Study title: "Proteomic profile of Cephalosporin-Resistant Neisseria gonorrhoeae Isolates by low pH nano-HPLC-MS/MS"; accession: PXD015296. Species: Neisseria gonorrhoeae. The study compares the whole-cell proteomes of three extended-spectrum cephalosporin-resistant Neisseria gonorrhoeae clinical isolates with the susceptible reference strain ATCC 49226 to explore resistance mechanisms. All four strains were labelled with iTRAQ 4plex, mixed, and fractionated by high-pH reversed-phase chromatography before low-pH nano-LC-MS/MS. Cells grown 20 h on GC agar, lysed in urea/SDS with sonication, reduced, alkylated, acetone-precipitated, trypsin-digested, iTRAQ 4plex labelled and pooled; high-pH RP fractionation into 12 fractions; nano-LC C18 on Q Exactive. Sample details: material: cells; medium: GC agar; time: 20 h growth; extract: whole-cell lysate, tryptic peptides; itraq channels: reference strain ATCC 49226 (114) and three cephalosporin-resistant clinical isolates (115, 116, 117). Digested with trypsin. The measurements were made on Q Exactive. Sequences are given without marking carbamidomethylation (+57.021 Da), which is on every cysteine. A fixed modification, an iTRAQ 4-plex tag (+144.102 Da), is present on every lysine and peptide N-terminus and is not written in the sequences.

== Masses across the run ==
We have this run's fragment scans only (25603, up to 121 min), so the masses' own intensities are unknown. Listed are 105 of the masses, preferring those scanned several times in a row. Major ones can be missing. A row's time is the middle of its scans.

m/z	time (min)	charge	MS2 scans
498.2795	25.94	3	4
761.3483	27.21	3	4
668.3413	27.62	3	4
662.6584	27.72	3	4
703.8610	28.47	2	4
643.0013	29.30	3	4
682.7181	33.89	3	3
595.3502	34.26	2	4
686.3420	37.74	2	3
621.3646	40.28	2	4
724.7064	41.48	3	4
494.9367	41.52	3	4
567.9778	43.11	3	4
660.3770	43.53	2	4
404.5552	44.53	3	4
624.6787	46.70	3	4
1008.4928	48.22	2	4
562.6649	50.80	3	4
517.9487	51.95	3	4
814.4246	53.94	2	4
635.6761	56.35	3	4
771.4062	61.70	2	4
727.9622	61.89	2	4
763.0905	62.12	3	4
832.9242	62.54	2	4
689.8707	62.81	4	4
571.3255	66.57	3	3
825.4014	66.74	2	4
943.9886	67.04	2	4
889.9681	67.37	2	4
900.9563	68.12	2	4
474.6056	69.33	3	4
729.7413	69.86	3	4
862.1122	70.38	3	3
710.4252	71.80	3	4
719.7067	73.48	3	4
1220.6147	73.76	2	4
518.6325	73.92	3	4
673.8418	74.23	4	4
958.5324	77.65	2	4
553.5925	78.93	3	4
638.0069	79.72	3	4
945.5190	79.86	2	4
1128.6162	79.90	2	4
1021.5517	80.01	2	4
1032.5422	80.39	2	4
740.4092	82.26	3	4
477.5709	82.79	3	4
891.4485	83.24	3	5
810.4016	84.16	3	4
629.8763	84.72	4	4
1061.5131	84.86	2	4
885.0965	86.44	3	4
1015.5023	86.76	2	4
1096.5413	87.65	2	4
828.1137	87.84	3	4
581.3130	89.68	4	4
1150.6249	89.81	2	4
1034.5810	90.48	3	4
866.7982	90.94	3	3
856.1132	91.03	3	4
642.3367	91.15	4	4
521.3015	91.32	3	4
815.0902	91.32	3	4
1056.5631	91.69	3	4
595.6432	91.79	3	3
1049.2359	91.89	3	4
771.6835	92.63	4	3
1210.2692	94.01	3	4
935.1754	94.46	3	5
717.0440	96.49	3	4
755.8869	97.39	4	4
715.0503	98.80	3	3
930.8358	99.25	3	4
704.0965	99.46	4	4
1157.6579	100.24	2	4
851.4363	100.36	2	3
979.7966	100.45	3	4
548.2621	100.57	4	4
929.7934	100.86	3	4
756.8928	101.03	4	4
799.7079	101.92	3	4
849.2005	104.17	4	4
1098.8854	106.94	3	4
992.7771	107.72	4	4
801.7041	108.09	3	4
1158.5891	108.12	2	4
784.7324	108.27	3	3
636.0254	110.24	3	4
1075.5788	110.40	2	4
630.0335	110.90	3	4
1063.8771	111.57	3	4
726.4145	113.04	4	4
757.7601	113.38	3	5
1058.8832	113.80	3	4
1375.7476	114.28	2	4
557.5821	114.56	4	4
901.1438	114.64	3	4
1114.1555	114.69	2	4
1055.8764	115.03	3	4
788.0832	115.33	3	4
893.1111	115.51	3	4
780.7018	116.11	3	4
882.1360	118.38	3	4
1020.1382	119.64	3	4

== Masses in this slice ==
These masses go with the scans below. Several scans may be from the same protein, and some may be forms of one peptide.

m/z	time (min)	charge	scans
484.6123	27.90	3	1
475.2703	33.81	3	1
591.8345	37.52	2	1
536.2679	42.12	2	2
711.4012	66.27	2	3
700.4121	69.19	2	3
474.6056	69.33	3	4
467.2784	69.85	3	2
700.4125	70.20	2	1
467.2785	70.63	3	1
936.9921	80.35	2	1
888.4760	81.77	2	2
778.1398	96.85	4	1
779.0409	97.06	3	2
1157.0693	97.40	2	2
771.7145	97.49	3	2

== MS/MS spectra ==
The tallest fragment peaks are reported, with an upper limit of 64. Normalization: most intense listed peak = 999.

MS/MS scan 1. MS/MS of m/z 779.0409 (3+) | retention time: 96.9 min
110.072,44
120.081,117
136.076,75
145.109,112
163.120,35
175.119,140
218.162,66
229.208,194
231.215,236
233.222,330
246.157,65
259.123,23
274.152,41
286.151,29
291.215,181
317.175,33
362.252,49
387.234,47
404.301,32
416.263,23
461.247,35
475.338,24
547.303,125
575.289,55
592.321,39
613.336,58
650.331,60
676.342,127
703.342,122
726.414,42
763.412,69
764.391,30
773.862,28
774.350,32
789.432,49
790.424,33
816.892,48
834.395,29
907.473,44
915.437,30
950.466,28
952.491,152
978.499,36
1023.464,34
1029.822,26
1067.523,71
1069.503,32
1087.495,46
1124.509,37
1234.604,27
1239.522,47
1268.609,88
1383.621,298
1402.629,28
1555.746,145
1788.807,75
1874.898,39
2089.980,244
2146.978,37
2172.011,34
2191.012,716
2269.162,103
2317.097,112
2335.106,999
Ion assignments:
y(1) +R 175.119
y(3) +LQ 416.263
y(4) +M 547.303
y(4) 2+ 274.152
y(5) +E 676.342
y(6) +L 789.432
y(7) +Y 952.491
y(8) +D 1067.523
y(13) 2+ 816.892
y(15) +NQ 1874.898
y(17) +SQ 2089.980
b(1) +T 246.157
b(3) +SQ 461.247
b(4) +N 575.289
b(5) +Q 703.342
b(10) 1268.609
b(11) +D 1383.621
b(14) +YLE 1788.807
y(2)-NH3 286.151
a(1) 218.162
precursor 2335.106
immonium F 120.081
immonium Y 136.076
tag ion 145.109
Best candidate: TSQNQPLAFDDYLEMLQR, carrying a sodium ion in place of a proton (+21.982 Da) at an undetermined site
Confidence: 0.90
Alternative assignments: -

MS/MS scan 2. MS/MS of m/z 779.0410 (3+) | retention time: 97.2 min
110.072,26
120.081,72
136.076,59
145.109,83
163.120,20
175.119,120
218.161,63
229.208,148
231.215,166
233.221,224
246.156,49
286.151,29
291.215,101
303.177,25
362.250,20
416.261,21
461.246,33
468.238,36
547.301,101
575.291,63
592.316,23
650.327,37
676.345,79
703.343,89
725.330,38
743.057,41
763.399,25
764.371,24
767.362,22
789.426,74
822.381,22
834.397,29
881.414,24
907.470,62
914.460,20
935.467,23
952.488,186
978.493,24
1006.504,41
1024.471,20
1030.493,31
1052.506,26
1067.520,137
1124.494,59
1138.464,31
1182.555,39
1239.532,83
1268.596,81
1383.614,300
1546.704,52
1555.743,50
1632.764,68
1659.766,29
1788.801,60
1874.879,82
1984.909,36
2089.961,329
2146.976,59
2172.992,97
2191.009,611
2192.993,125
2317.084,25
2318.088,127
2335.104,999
Same neutral mass and time as scan 1, whose y(3), y(4), y(5), y(6), y(7), y(8), y(15) and y(17) are here too. So this is probably the same peptide, although on its own this scan gives no match.
Ion assignments: nothing assigned
Best candidate: unassigned

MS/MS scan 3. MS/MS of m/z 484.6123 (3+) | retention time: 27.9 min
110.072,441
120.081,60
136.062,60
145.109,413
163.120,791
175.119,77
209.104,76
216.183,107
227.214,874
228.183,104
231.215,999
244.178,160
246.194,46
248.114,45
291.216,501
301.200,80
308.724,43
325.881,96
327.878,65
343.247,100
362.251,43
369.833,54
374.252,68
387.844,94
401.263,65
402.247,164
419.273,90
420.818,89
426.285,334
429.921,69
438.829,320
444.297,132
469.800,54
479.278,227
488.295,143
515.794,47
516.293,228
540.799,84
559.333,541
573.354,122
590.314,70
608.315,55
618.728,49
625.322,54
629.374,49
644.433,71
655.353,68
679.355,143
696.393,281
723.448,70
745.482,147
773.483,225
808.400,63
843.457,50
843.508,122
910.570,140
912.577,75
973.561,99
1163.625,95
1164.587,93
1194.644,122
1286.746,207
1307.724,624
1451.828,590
Ion assignments:
y(1) +K 291.216
y(3) +GM 479.278
y(4) +E 608.315
y(5) +A 679.355
y(6) +E 808.400
y(7) 2+ +K 540.799
y(8) +N 1194.644
b(3) +LNK 644.433
b(4) +E 773.483
b(6) +AE 973.561
b(7) 2+ +G 515.794
y(4)-H2O 590.314
a(4) 745.482
precursor 1451.828
tag ion 145.109
Best candidate: LNKEAEGMK
Confidence: 0.90
Alternative assignments: -

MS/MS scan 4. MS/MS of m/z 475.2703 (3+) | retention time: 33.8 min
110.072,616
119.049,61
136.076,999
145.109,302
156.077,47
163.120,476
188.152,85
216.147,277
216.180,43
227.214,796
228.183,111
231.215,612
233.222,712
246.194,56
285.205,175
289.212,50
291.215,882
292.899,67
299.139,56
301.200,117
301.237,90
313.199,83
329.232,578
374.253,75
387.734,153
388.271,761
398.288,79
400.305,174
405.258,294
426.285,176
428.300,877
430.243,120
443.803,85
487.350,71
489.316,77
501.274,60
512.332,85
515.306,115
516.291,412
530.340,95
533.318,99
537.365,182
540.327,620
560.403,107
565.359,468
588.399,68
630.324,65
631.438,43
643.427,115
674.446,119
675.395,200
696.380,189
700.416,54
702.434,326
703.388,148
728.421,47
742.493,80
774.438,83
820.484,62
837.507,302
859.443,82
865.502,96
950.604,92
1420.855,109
Ion assignments:
y(1) +K 291.215
y(2) +N 405.258
y(3) +Q 533.318
y(4) +Y 696.380
y(5) +Y 859.443
b(1) +A 216.147
b(2) +I 329.232
b(3) +V 428.300
b(4) +H 565.359
b(5) +Y 728.421
y(3)-H2O 515.306
y(3)-NH3 516.291
b(7)-H2O 2+ 501.274
a(1) 188.152
a(2) 301.237
a(3) 400.305
a(4) 537.365
immonium H 110.072
immonium Y 136.076
tag ion 145.109
Best candidate: AIVHYYQNK
Confidence: 0.99
Alternative assignments: -

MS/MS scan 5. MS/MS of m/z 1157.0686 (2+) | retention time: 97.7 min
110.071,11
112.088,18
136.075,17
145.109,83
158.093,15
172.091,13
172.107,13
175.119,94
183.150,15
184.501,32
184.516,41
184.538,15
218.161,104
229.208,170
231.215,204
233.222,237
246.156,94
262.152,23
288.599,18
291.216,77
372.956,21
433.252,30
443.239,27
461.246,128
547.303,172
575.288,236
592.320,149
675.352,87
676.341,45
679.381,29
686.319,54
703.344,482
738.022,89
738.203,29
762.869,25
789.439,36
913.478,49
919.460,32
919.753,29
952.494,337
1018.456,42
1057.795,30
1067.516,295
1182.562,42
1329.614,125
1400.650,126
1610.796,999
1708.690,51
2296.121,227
Compared with scan 1, the neutral mass is about 21.98 Da lighter. Shared peaks include scan 1's b(4), b(5), y(1), y(4), y(5), y(6), y(7) and y(8).
Ion assignments:
y(1) +R 175.119
y(4) +MLQ 547.303
y(5) +E 676.341
y(6) +L 789.439
y(7) +Y 952.494
y(8) +D 1067.516
y(9) +D 1182.562
y(10) +F 1329.614
y(11) +A 1400.650
y(13) +PL 1610.796
b(1) +T 246.156
b(3) +SQ 461.246
b(4) +N 575.288
b(5) +Q 703.344
b(7) +PL 913.478
y(1)-NH3 158.093
b(3)-H2O 443.239
b(5)-NH3 686.319
a(1) 218.161
a(3) 433.252
a(5) 675.352
immonium R-NH3 112.088
immonium Y 136.075
tag ion 145.109
Best candidate: TSQNQPLAFDDYLEMLQR
Confidence: 0.99
Alternative assignments: -

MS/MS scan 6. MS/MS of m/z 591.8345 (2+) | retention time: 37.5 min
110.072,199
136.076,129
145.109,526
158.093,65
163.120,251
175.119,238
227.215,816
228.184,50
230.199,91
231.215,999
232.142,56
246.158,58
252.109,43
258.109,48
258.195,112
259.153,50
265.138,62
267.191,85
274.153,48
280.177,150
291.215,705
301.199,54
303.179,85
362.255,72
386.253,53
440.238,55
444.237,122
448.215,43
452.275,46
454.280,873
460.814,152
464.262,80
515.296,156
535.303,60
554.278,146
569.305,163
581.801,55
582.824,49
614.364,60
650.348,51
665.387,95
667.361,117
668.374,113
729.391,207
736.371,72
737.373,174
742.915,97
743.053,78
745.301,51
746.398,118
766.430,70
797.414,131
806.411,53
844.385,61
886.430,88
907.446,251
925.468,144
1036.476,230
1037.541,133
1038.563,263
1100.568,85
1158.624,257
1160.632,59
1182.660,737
Ion assignments:
y(1) +K 291.215
y(2) +Y 454.280
y(3) +D 569.305
y(4) +V 668.374
y(5) +E 797.414
y(6) +Q 925.468
b(1) +I 258.195
b(2) +Q 386.253
b(3) +E 515.296
b(4) +V 614.364
b(5) +D 729.391
a(1) 230.199
precursor-H2O 2+ 582.824
precursor 1182.660
immonium Y 136.076
tag ion 145.109
Best candidate: IQEVDYK
Confidence: 0.99
Alternative assignments: -

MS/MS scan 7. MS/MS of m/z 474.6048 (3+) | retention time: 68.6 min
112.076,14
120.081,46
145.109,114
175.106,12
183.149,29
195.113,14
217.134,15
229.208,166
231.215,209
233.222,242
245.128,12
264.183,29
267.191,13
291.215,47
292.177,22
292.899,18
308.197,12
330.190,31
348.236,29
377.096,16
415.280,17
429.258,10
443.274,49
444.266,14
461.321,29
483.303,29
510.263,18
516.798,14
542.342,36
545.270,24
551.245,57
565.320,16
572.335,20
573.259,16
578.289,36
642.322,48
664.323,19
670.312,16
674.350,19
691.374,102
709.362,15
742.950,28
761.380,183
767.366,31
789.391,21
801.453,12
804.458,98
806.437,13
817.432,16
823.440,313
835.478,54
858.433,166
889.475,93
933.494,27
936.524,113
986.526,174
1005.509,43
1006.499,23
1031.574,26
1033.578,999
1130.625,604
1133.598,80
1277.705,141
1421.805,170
Ion assignments:
y(1) +K 291.215
y(2) +G 348.236
y(3) +L 461.321
y(6) +PNE[Cation:Na] 823.440
y(7) +L 936.524
y(8) +P 1033.578
y(9) +P 1130.625
b(1) +F 292.177
y(5)-NH3 709.362
a(1) 264.183
precursor 1421.805
int(PP) 195.113
int(PPL) 308.197
immonium F 120.081
tag ion 145.109
Best candidate: FPPLPNELGK and a sodium ion in place of a proton (+21.982 Da), position not fixed by the fragments
Confidence: 0.90
Alternative assignments: -

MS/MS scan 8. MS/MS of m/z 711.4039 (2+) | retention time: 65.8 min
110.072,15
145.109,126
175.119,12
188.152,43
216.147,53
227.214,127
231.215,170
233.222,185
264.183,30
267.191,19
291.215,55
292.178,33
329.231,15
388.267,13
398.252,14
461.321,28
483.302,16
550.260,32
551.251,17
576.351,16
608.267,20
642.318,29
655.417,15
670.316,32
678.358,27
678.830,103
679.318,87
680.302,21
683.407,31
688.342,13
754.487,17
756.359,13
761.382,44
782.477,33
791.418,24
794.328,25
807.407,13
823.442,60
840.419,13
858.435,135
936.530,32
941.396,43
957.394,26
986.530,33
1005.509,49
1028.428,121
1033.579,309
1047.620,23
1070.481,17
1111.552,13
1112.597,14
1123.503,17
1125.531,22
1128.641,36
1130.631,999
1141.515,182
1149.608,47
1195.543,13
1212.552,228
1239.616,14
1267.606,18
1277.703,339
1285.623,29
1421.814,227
The same neutral mass as scan 7, at another charge, but 3 min earlier. The peaks in common include that scan's b(1), y(1), y(3), y(6), y(7), y(8) and y(9).
Ion assignments:
y(1) +K 291.215
y(3) +LG 461.321
y(6) +PNE[Cation:Na] 823.442
y(7) +L 936.530
y(8) +P 1033.579
y(9) +P 1130.631
b(1) +F 292.178
a(1) 264.183
int(PPLPNE[Cation:Na]) 670.316
tag ion 145.109
Best candidate: FPPLPNELGK plus a sodium ion in place of a proton (+21.982 Da), site not determined
Confidence: 0.90
Alternative assignments: -

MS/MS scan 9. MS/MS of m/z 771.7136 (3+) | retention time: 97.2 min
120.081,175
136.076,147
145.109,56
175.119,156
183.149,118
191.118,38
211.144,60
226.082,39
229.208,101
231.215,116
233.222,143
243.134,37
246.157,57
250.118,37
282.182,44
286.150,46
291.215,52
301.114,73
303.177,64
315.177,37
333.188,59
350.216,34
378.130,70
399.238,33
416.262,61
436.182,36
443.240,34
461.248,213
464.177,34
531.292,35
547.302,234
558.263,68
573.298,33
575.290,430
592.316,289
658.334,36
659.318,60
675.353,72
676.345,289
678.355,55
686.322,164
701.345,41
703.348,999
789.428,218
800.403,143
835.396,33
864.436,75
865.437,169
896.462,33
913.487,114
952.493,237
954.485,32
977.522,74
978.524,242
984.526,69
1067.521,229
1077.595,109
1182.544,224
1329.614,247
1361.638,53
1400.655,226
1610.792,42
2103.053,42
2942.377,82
Same neutral mass as scan 5, in a different charge state and at about the same time. Shared peaks include scan 5's y(5), y(6), y(7), y(8), y(9), y(10), y(11) and y(13).
Ion assignments:
y(1) +R 175.119
y(2) +Q 303.177
y(3) +L 416.262
y(4) +M 547.302
y(5) +E 676.345
y(6) +L 789.428
y(7) +Y 952.493
y(8) +D 1067.521
y(9) +D 1182.544
y(10) +F 1329.614
y(11) +A 1400.655
y(13) +PL 1610.792
b(1) +T 246.157
b(2) +S 333.188
b(3) +Q 461.248
b(4) +N 575.290
b(5) +Q 703.348
b(6) +P 800.403
b(7) +L 913.487
b(8) +A 984.526
b(11) +FDD 1361.638
y(2)-NH3 286.150
y(3)-NH3 399.238
y(5)-H2O 658.334
y(5)-NH3 659.318
b(2)-H2O 315.177
b(3)-H2O 443.240
b(4)-NH3 558.263
b(5)-NH3 686.322
b(7)-NH3 896.462
a(5) 675.353
int(PL-CO) 183.149
int(PL) 211.144
int(LE) 243.134
int(PLA) 282.182
int(FDD) 378.130
immonium F 120.081
immonium Y 136.076
tag ion 145.109
Best candidate: TSQNQPLAFDDYLEMLQR
Confidence: 0.99
Alternative assignments: -

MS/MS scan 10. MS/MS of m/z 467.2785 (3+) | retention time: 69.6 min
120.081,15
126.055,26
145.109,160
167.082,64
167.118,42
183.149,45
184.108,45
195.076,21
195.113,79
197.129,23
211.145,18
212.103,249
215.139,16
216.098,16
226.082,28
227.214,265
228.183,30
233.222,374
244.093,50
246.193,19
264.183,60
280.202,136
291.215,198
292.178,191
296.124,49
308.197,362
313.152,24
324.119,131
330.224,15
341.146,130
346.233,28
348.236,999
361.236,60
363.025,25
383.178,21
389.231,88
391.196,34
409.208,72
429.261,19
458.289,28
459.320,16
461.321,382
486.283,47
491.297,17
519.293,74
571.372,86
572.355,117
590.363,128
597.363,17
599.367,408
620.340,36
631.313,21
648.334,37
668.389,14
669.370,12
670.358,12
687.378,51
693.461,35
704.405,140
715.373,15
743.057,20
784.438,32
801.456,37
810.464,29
Compared with scan 7, the neutral mass is about 21.98 Da lighter. Recurring here: that scan's b(1), y(1), y(2) and y(3). Moved by the same mass: scan 7's y(6) to 801.456.
Ion assignments:
y(1) +K 291.215
y(2) +G 348.236
y(3) +L 461.321
y(4) +E 590.363
y(5) +N 704.405
y(6) +P 801.456
b(1) +F 292.178
b(2) +P 389.231
b(3) +P 486.283
b(4) +L 599.367
b(6) +PN 810.464
y(2)-H2O 330.224
y(4)-H2O 572.355
y(5)-NH3 687.378
y(6)-NH3 784.438
a(1) 264.183
a(2) 361.236
a(3) 458.289
a(4) 571.372
int(PP-CO) 167.118
int(PL-CO) 183.149
int(PN-CO) 184.108
int(PP) 195.113
int(PL) 211.145
int(PN) 212.103
int(NE-CO) 216.098
int(NE-H2O) 226.082
int(NE) 244.093
int(PPL) 308.197
int(PNE) 341.146
int(PPLPN) 519.293
int(PPLPNE) 648.334
immonium F 120.081
tag ion 145.109
Best candidate: FPPLPNELGK
Confidence: 0.99
Alternative assignments: -

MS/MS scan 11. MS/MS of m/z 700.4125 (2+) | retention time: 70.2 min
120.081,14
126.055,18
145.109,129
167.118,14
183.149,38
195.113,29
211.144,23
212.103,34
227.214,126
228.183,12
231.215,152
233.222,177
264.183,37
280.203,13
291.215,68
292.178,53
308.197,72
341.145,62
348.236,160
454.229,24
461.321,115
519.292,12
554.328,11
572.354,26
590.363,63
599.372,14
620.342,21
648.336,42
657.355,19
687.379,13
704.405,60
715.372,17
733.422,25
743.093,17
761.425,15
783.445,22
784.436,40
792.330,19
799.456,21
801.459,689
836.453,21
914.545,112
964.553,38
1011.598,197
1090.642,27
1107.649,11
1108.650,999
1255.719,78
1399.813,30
The same neutral mass as scan 10, at another charge. Shared peaks include that scan's b(1), b(4), y(1), y(2), y(3), y(4), y(5) and y(6).
Ion assignments:
y(1) +K 291.215
y(2) +G 348.236
y(3) +L 461.321
y(4) +E 590.363
y(5) +N 704.405
y(6) +P 801.459
y(7) +L 914.545
y(8) +P 1011.598
y(9) +P 1108.650
b(1) +F 292.178
b(4) +PPL 599.372
y(4)-H2O 572.354
y(5)-NH3 687.379
y(6)-H2O 783.445
y(6)-NH3 784.436
y(9)-H2O 1090.642
a(1) 264.183
precursor 1399.813
int(PP-CO) 167.118
int(PL-CO) 183.149
int(PP) 195.113
int(PL) 211.144
int(PN) 212.103
int(PPL) 308.197
int(PNE) 341.145
int(LPNE) 454.229
int(PPLPN) 519.292
int(PPLPNE) 648.336
immonium F 120.081
tag ion 145.109
Best candidate: FPPLPNELGK
Confidence: 0.99
Alternative assignments: -

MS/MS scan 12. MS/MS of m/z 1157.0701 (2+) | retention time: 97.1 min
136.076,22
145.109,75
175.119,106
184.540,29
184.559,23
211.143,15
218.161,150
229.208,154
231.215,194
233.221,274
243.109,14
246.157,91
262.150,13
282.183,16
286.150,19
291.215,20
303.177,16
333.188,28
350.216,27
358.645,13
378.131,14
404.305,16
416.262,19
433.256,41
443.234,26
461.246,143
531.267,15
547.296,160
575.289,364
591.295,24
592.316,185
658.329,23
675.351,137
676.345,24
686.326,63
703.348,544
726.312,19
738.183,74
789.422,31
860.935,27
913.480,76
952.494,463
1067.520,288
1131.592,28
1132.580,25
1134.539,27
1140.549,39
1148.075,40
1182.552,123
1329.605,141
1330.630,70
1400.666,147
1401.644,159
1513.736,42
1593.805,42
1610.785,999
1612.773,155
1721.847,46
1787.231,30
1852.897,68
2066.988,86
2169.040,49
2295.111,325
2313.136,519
The same precursor as scan 5. Shared peaks include that scan's y(5), y(6), y(7), y(8), y(9), y(10), y(11) and y(13).
Ion assignments:
y(1) +R 175.119
y(2) +Q 303.177
y(3) +L 416.262
y(4) +M 547.296
y(5) +E 676.345
y(6) +L 789.422
y(7) +Y 952.494
y(8) +D 1067.520
y(9) +D 1182.552
y(10) +F 1329.605
y(11) +A 1400.666
y(12) +L 1513.736
y(13) +P 1610.785
y(15) +NQ 1852.897
b(1) +T 246.157
b(2) +S 333.188
b(3) +Q 461.246
b(4) +N 575.289
b(5) +Q 703.348
b(7) +PL 913.480
b(9) +AF 1131.592
y(2)-NH3 286.150
y(5)-H2O 658.329
b(3)-H2O 443.234
b(5)-NH3 686.326
a(1) 218.161
a(3) 433.256
a(5) 675.351
precursor-H2O 2+ 1148.075
precursor 2313.136
int(PL) 211.143
int(QN) 243.109
int(PLA) 282.183
int(FDD) 378.131
immonium Y 136.076
tag ion 145.109
Best candidate: TSQNQPLAFDDYLEMLQR
Confidence: 0.99
Alternative assignments: -

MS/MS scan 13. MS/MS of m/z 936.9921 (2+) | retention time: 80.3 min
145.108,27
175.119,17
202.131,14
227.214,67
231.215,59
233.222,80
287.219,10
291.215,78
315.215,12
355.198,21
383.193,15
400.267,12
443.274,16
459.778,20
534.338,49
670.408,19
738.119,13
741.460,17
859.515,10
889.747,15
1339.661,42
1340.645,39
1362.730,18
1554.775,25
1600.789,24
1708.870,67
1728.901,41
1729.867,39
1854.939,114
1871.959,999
Ion assignments: nothing assigned
Best candidate: no reliable match

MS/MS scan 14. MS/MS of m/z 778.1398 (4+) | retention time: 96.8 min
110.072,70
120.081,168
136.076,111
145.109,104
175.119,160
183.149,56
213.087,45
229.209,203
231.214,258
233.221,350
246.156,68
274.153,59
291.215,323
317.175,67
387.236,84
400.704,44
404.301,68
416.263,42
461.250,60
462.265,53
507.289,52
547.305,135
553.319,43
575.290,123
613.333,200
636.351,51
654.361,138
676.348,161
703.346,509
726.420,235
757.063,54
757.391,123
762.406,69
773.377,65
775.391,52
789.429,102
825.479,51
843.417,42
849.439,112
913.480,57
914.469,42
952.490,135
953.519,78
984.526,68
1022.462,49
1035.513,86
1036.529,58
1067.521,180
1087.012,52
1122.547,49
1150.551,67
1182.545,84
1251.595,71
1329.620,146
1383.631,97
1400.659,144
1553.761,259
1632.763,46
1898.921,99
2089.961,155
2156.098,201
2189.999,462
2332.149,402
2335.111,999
Against scan 12, the neutral mass is about 796.40 Da heavier. Shared peaks include scan 12's b(1), b(3), b(4), b(5) and b(7).
Ion assignments:
y(1) +K 291.215
b(1) +T 246.156
b(3) +SQ 461.250
b(4) +N 575.290
b(5) +Q 703.346
b(7) +PL 913.480
b(8) +A 984.526
immonium H 110.072
immonium F 120.081
immonium Y 136.076
tag ion 145.109
Best candidate: TSQNQPLAFDDYLEMLQRHEEEK
Confidence: 0.90
Alternative assignments: -

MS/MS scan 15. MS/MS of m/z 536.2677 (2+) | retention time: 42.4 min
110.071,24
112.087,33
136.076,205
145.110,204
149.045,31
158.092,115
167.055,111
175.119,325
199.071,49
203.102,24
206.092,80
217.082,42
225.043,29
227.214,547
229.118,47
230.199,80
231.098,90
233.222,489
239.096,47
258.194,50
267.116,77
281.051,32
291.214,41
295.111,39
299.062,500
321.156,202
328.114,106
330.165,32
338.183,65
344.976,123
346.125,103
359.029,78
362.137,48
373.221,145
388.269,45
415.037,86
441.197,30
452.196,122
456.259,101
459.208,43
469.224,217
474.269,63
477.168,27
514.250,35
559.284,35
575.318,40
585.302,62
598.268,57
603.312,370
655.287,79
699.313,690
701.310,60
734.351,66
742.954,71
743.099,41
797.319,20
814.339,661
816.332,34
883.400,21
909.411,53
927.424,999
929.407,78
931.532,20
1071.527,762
Ion assignments:
y(1) +R 175.119
y(2) +Y 338.183
y(3) +M 469.224
y(4) +E 598.268
y(5) +T 699.313
y(6) +D 814.339
b(1) +I 258.194
b(2) +D 373.221
b(3) +T 474.269
b(4) +E 603.312
b(5) +M 734.351
y(1)-NH3 158.092
y(2)-NH3 321.156
y(3)-NH3 452.196
y(6)-NH3 797.319
b(3)-H2O 456.259
b(4)-H2O 585.302
a(1) 230.199
a(4) 575.318
precursor 1071.527
int(DTE-H2O) 328.114
int(DTE) 346.125
int(TEM) 362.137
int(DTEM) 477.168
immonium R-NH3 112.087
immonium Y 136.076
tag ion 145.110
Best candidate: IDTEMYR
Confidence: 0.99
Alternative assignments: -

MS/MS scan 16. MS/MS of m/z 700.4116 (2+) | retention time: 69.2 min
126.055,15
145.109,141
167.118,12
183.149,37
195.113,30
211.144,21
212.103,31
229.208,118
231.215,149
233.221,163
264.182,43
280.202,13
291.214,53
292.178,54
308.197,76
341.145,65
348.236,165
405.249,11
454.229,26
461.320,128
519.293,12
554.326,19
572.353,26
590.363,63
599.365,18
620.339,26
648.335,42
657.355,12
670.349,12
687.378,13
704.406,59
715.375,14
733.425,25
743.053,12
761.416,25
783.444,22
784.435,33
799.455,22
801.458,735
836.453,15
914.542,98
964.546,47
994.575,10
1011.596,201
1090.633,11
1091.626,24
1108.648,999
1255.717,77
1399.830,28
The same precursor as scan 11. The peaks in common include scan 11's y(2), y(3), y(4), y(5), y(6), y(7), y(8) and y(9).
Ion assignments:
y(1) +K 291.214
y(2) +G 348.236
y(3) +L 461.320
y(4) +E 590.363
y(5) +N 704.406
y(6) +P 801.458
y(7) +L 914.542
y(8) +P 1011.596
y(9) +P 1108.648
b(1) +F 292.178
b(4) +PPL 599.365
y(4)-H2O 572.353
y(5)-NH3 687.378
y(6)-H2O 783.444
y(6)-NH3 784.435
y(8)-NH3 994.575
y(9)-H2O 1090.633
y(9)-NH3 1091.626
a(1) 264.182
int(PP-CO) 167.118
int(PL-CO) 183.149
int(PP) 195.113
int(PL) 211.144
int(PN) 212.103
int(PPL) 308.197
int(PNE) 341.145
int(PPLP) 405.249
int(LPNE) 454.229
int(PPLPN) 519.293
int(PPLPNE) 648.335
tag ion 145.109
Best candidate: FPPLPNELGK
Confidence: 0.99
Alternative assignments: -

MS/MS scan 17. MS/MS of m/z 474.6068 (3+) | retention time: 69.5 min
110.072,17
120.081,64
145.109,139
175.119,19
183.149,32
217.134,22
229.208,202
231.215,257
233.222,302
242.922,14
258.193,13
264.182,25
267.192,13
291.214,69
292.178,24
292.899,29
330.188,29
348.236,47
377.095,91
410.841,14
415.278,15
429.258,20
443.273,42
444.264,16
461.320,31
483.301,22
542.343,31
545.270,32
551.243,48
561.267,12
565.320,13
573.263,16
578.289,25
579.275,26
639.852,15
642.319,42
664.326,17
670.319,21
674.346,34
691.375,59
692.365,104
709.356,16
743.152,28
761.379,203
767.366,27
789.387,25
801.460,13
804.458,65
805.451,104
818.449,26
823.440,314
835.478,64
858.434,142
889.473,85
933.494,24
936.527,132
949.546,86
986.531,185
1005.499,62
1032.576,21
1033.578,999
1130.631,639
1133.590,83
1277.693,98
Same neutral mass as scan 8, in a different charge state, but 4 min later. Shared peaks include scan 8's b(1), y(1), y(3), y(6), y(7), y(8) and y(9).
Ion assignments:
y(1) +K 291.214
y(2) +G 348.236
y(3) +L 461.320
y(6) +PNE[Cation:Na] 823.440
y(7) +L 936.527
y(8) +P 1033.578
y(9) +P 1130.631
b(1) +F 292.178
y(5)-NH3 709.356
a(1) 264.182
int(PLPNE[Cation:Na]) 573.263
int(PPLPNE[Cation:Na]) 670.319
immonium F 120.081
tag ion 145.109
Best candidate: FPPLPNELGK plus a sodium ion in place of a proton (+21.982 Da), site not determined
Confidence: 0.90
Alternative assignments: -

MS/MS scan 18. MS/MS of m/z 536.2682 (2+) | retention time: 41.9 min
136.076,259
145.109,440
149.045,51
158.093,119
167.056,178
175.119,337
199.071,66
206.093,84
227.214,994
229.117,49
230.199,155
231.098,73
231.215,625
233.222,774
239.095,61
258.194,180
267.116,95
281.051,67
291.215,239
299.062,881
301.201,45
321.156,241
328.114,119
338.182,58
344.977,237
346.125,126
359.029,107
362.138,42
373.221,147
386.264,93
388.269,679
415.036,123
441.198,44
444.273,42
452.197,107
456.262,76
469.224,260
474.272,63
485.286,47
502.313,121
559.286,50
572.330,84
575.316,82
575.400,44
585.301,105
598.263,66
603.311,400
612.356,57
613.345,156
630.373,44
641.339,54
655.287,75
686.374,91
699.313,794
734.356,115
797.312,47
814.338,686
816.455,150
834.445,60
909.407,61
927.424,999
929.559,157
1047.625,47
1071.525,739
The same precursor as scan 15. Shared peaks include that scan's b(4), b(5), y(1), y(2), y(3), y(4), y(5) and y(6).
Ion assignments:
y(1) +R 175.119
y(2) +Y 338.182
y(3) +M 469.224
y(4) +E 598.263
y(5) +T 699.313
y(6) +D 814.338
b(1) +I 258.194
b(2) +D 373.221
b(3) +T 474.272
b(4) +E 603.311
b(5) +M 734.356
y(1)-NH3 158.093
y(2)-NH3 321.156
y(3)-NH3 452.197
y(6)-NH3 797.312
b(3)-H2O 456.262
b(4)-H2O 585.301
a(1) 230.199
a(4) 575.316
precursor 1071.525
int(DTE-H2O) 328.114
int(DTE) 346.125
int(TEM) 362.138
immonium Y 136.076
tag ion 145.109
Best candidate: IDTEMYR
Confidence: 0.99
Alternative assignments: -

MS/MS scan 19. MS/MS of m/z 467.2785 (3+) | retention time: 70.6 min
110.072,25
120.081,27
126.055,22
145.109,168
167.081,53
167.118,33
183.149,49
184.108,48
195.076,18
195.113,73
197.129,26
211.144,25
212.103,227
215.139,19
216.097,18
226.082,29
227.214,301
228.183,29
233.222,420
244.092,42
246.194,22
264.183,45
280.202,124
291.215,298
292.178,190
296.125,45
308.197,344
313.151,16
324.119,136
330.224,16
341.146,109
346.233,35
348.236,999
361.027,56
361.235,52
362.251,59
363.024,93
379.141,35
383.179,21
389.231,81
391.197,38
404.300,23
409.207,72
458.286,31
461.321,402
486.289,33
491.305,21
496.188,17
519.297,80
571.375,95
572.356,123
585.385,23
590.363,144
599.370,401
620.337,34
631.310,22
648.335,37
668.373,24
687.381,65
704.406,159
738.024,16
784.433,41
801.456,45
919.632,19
Same precursor as scan 10. Recurring here: scan 10's b(3), b(4), y(1), y(2), y(3), y(4), y(5) and y(6).
Ion assignments:
y(1) +K 291.215
y(2) +G 348.236
y(3) +L 461.321
y(4) +E 590.363
y(5) +N 704.406
y(6) +P 801.456
b(1) +F 292.178
b(2) +P 389.231
b(3) +P 486.289
b(4) +L 599.370
y(2)-H2O 330.224
y(4)-H2O 572.356
y(5)-NH3 687.381
y(6)-NH3 784.433
a(1) 264.183
a(2) 361.235
a(3) 458.286
a(4) 571.375
int(PP-CO) 167.118
int(PL-CO) 183.149
int(PN-CO) 184.108
int(PP) 195.113
int(PL) 211.144
int(PN) 212.103
int(NE-CO) 216.097
int(NE-H2O) 226.082
int(NE) 244.092
int(PPL) 308.197
int(PNE) 341.146
int(PPLPN) 519.297
int(PPLPNE) 648.335
immonium F 120.081
tag ion 145.109
Best candidate: FPPLPNELGK
Confidence: 0.99
Alternative assignments: -

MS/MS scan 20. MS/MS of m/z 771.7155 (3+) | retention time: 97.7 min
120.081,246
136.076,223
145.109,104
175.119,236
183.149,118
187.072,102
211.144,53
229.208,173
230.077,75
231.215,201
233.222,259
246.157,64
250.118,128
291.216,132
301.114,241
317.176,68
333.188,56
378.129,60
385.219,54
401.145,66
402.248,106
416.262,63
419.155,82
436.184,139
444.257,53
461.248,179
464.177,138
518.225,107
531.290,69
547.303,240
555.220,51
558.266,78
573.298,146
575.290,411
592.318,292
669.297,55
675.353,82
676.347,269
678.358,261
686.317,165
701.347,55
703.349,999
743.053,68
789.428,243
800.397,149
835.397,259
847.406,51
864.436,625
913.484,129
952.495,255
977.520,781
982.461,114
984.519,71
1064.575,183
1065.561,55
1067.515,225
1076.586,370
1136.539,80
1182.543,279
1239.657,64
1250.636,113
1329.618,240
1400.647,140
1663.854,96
The same neutral mass as scan 12, in a different charge state. Recurring here: that scan's y(4), y(5), y(6), y(7), y(8), y(9), y(10) and y(11).
Ion assignments:
y(1) +R 175.119
y(3) +LQ 416.262
y(4) +M 547.303
y(5) +E 676.347
y(6) +L 789.428
y(7) +Y 952.495
y(8) +D 1067.515
y(9) +D 1182.543
y(10) +F 1329.618
y(11) +A 1400.647
b(1) +T 246.157
b(2) +S 333.188
b(3) +Q 461.248
b(4) +N 575.290
b(5) +Q 703.349
b(6) +P 800.397
b(7) +L 913.484
b(8) +A 984.519
y(16)-NH3 2+ 982.461
b(4)-NH3 558.266
b(5)-NH3 686.317
a(5) 675.353
int(PL-CO) 183.149
int(PL) 211.144
int(FDD) 378.129
immonium F 120.081
immonium Y 136.076
tag ion 145.109
Best candidate: TSQNQPLAFDDYLEMLQR
Confidence: 0.99
Alternative assignments: -

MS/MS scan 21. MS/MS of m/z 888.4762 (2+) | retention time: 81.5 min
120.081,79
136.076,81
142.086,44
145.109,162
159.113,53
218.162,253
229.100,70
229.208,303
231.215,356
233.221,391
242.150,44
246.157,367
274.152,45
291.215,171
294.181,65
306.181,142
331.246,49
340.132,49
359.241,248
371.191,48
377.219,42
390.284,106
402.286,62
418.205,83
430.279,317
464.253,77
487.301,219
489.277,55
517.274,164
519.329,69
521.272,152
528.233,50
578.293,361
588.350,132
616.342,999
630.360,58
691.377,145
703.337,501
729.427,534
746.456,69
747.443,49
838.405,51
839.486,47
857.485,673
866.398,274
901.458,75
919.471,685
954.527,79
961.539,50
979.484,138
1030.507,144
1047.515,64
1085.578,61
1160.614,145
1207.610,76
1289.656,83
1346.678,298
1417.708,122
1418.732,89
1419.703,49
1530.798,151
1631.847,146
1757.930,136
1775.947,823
Ion assignments: nothing assigned
Best candidate: unknown

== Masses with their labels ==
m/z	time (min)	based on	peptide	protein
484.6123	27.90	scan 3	LNKEAEGMK	NGO_2083
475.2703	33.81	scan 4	AIVHYYQNK	Glutamate-pyruvate aminotransferase AlaA (A0A1D3IB26)
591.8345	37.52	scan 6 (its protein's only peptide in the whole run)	IQEVDYK	rpsR (rests on one peptide)
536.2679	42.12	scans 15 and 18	IDTEMYR	Glutamate-pyruvate aminotransferase AlaA (A0A1D3IB26)
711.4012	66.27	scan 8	FPPLPNELGK with a sodium ion in place of a proton (+21.982 Da); the site is not settled	NGO_2083
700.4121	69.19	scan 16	FPPLPNELGK	NGO_2083
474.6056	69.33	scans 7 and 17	FPPLPNELGK, carrying a sodium ion in place of a proton (+21.982 Da) at an undetermined site	NGO_2083
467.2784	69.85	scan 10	FPPLPNELGK	NGO_2083
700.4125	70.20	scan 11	FPPLPNELGK	NGO_2083
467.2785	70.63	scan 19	FPPLPNELGK	NGO_2083
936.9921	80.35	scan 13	no label	-
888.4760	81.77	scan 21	no label	-
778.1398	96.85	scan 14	TSQNQPLAFDDYLEMLQRHEEEK	Transcription elongation factor (A0AAX2C3F6)
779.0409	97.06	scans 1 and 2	TSQNQPLAFDDYLEMLQR with a sodium ion in place of a proton (+21.982 Da); the site is not settled	Transcription elongation factor (A0AAX2C3F6)
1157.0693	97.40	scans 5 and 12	TSQNQPLAFDDYLEMLQR	Transcription elongation factor (A0AAX2C3F6)
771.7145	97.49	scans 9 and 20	TSQNQPLAFDDYLEMLQR	Transcription elongation factor (A0AAX2C3F6)

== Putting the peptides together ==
- Scans 1, 5, 9, 12, 14 and 20: 2 peptides of Transcription elongation factor (ESCNG_190037, A0AAX2C3F6). These scans cover residues 50-72 of its 164 residues.
- Scans 3, 7, 8, 10, 11, 16, 17 and 19: 2 peptides of Probable Fe(2+)-trafficking protein (NGO_2083, Q5F553). These scans cover residues 10-28 of its 88 residues.
- Scans 4, 15 and 18: 2 peptides of Glutamate-pyruvate aminotransferase AlaA (E8M63_08350, A0A1D3IB26). These scans cover residues 80-88 and 338-344 of its 404 residues.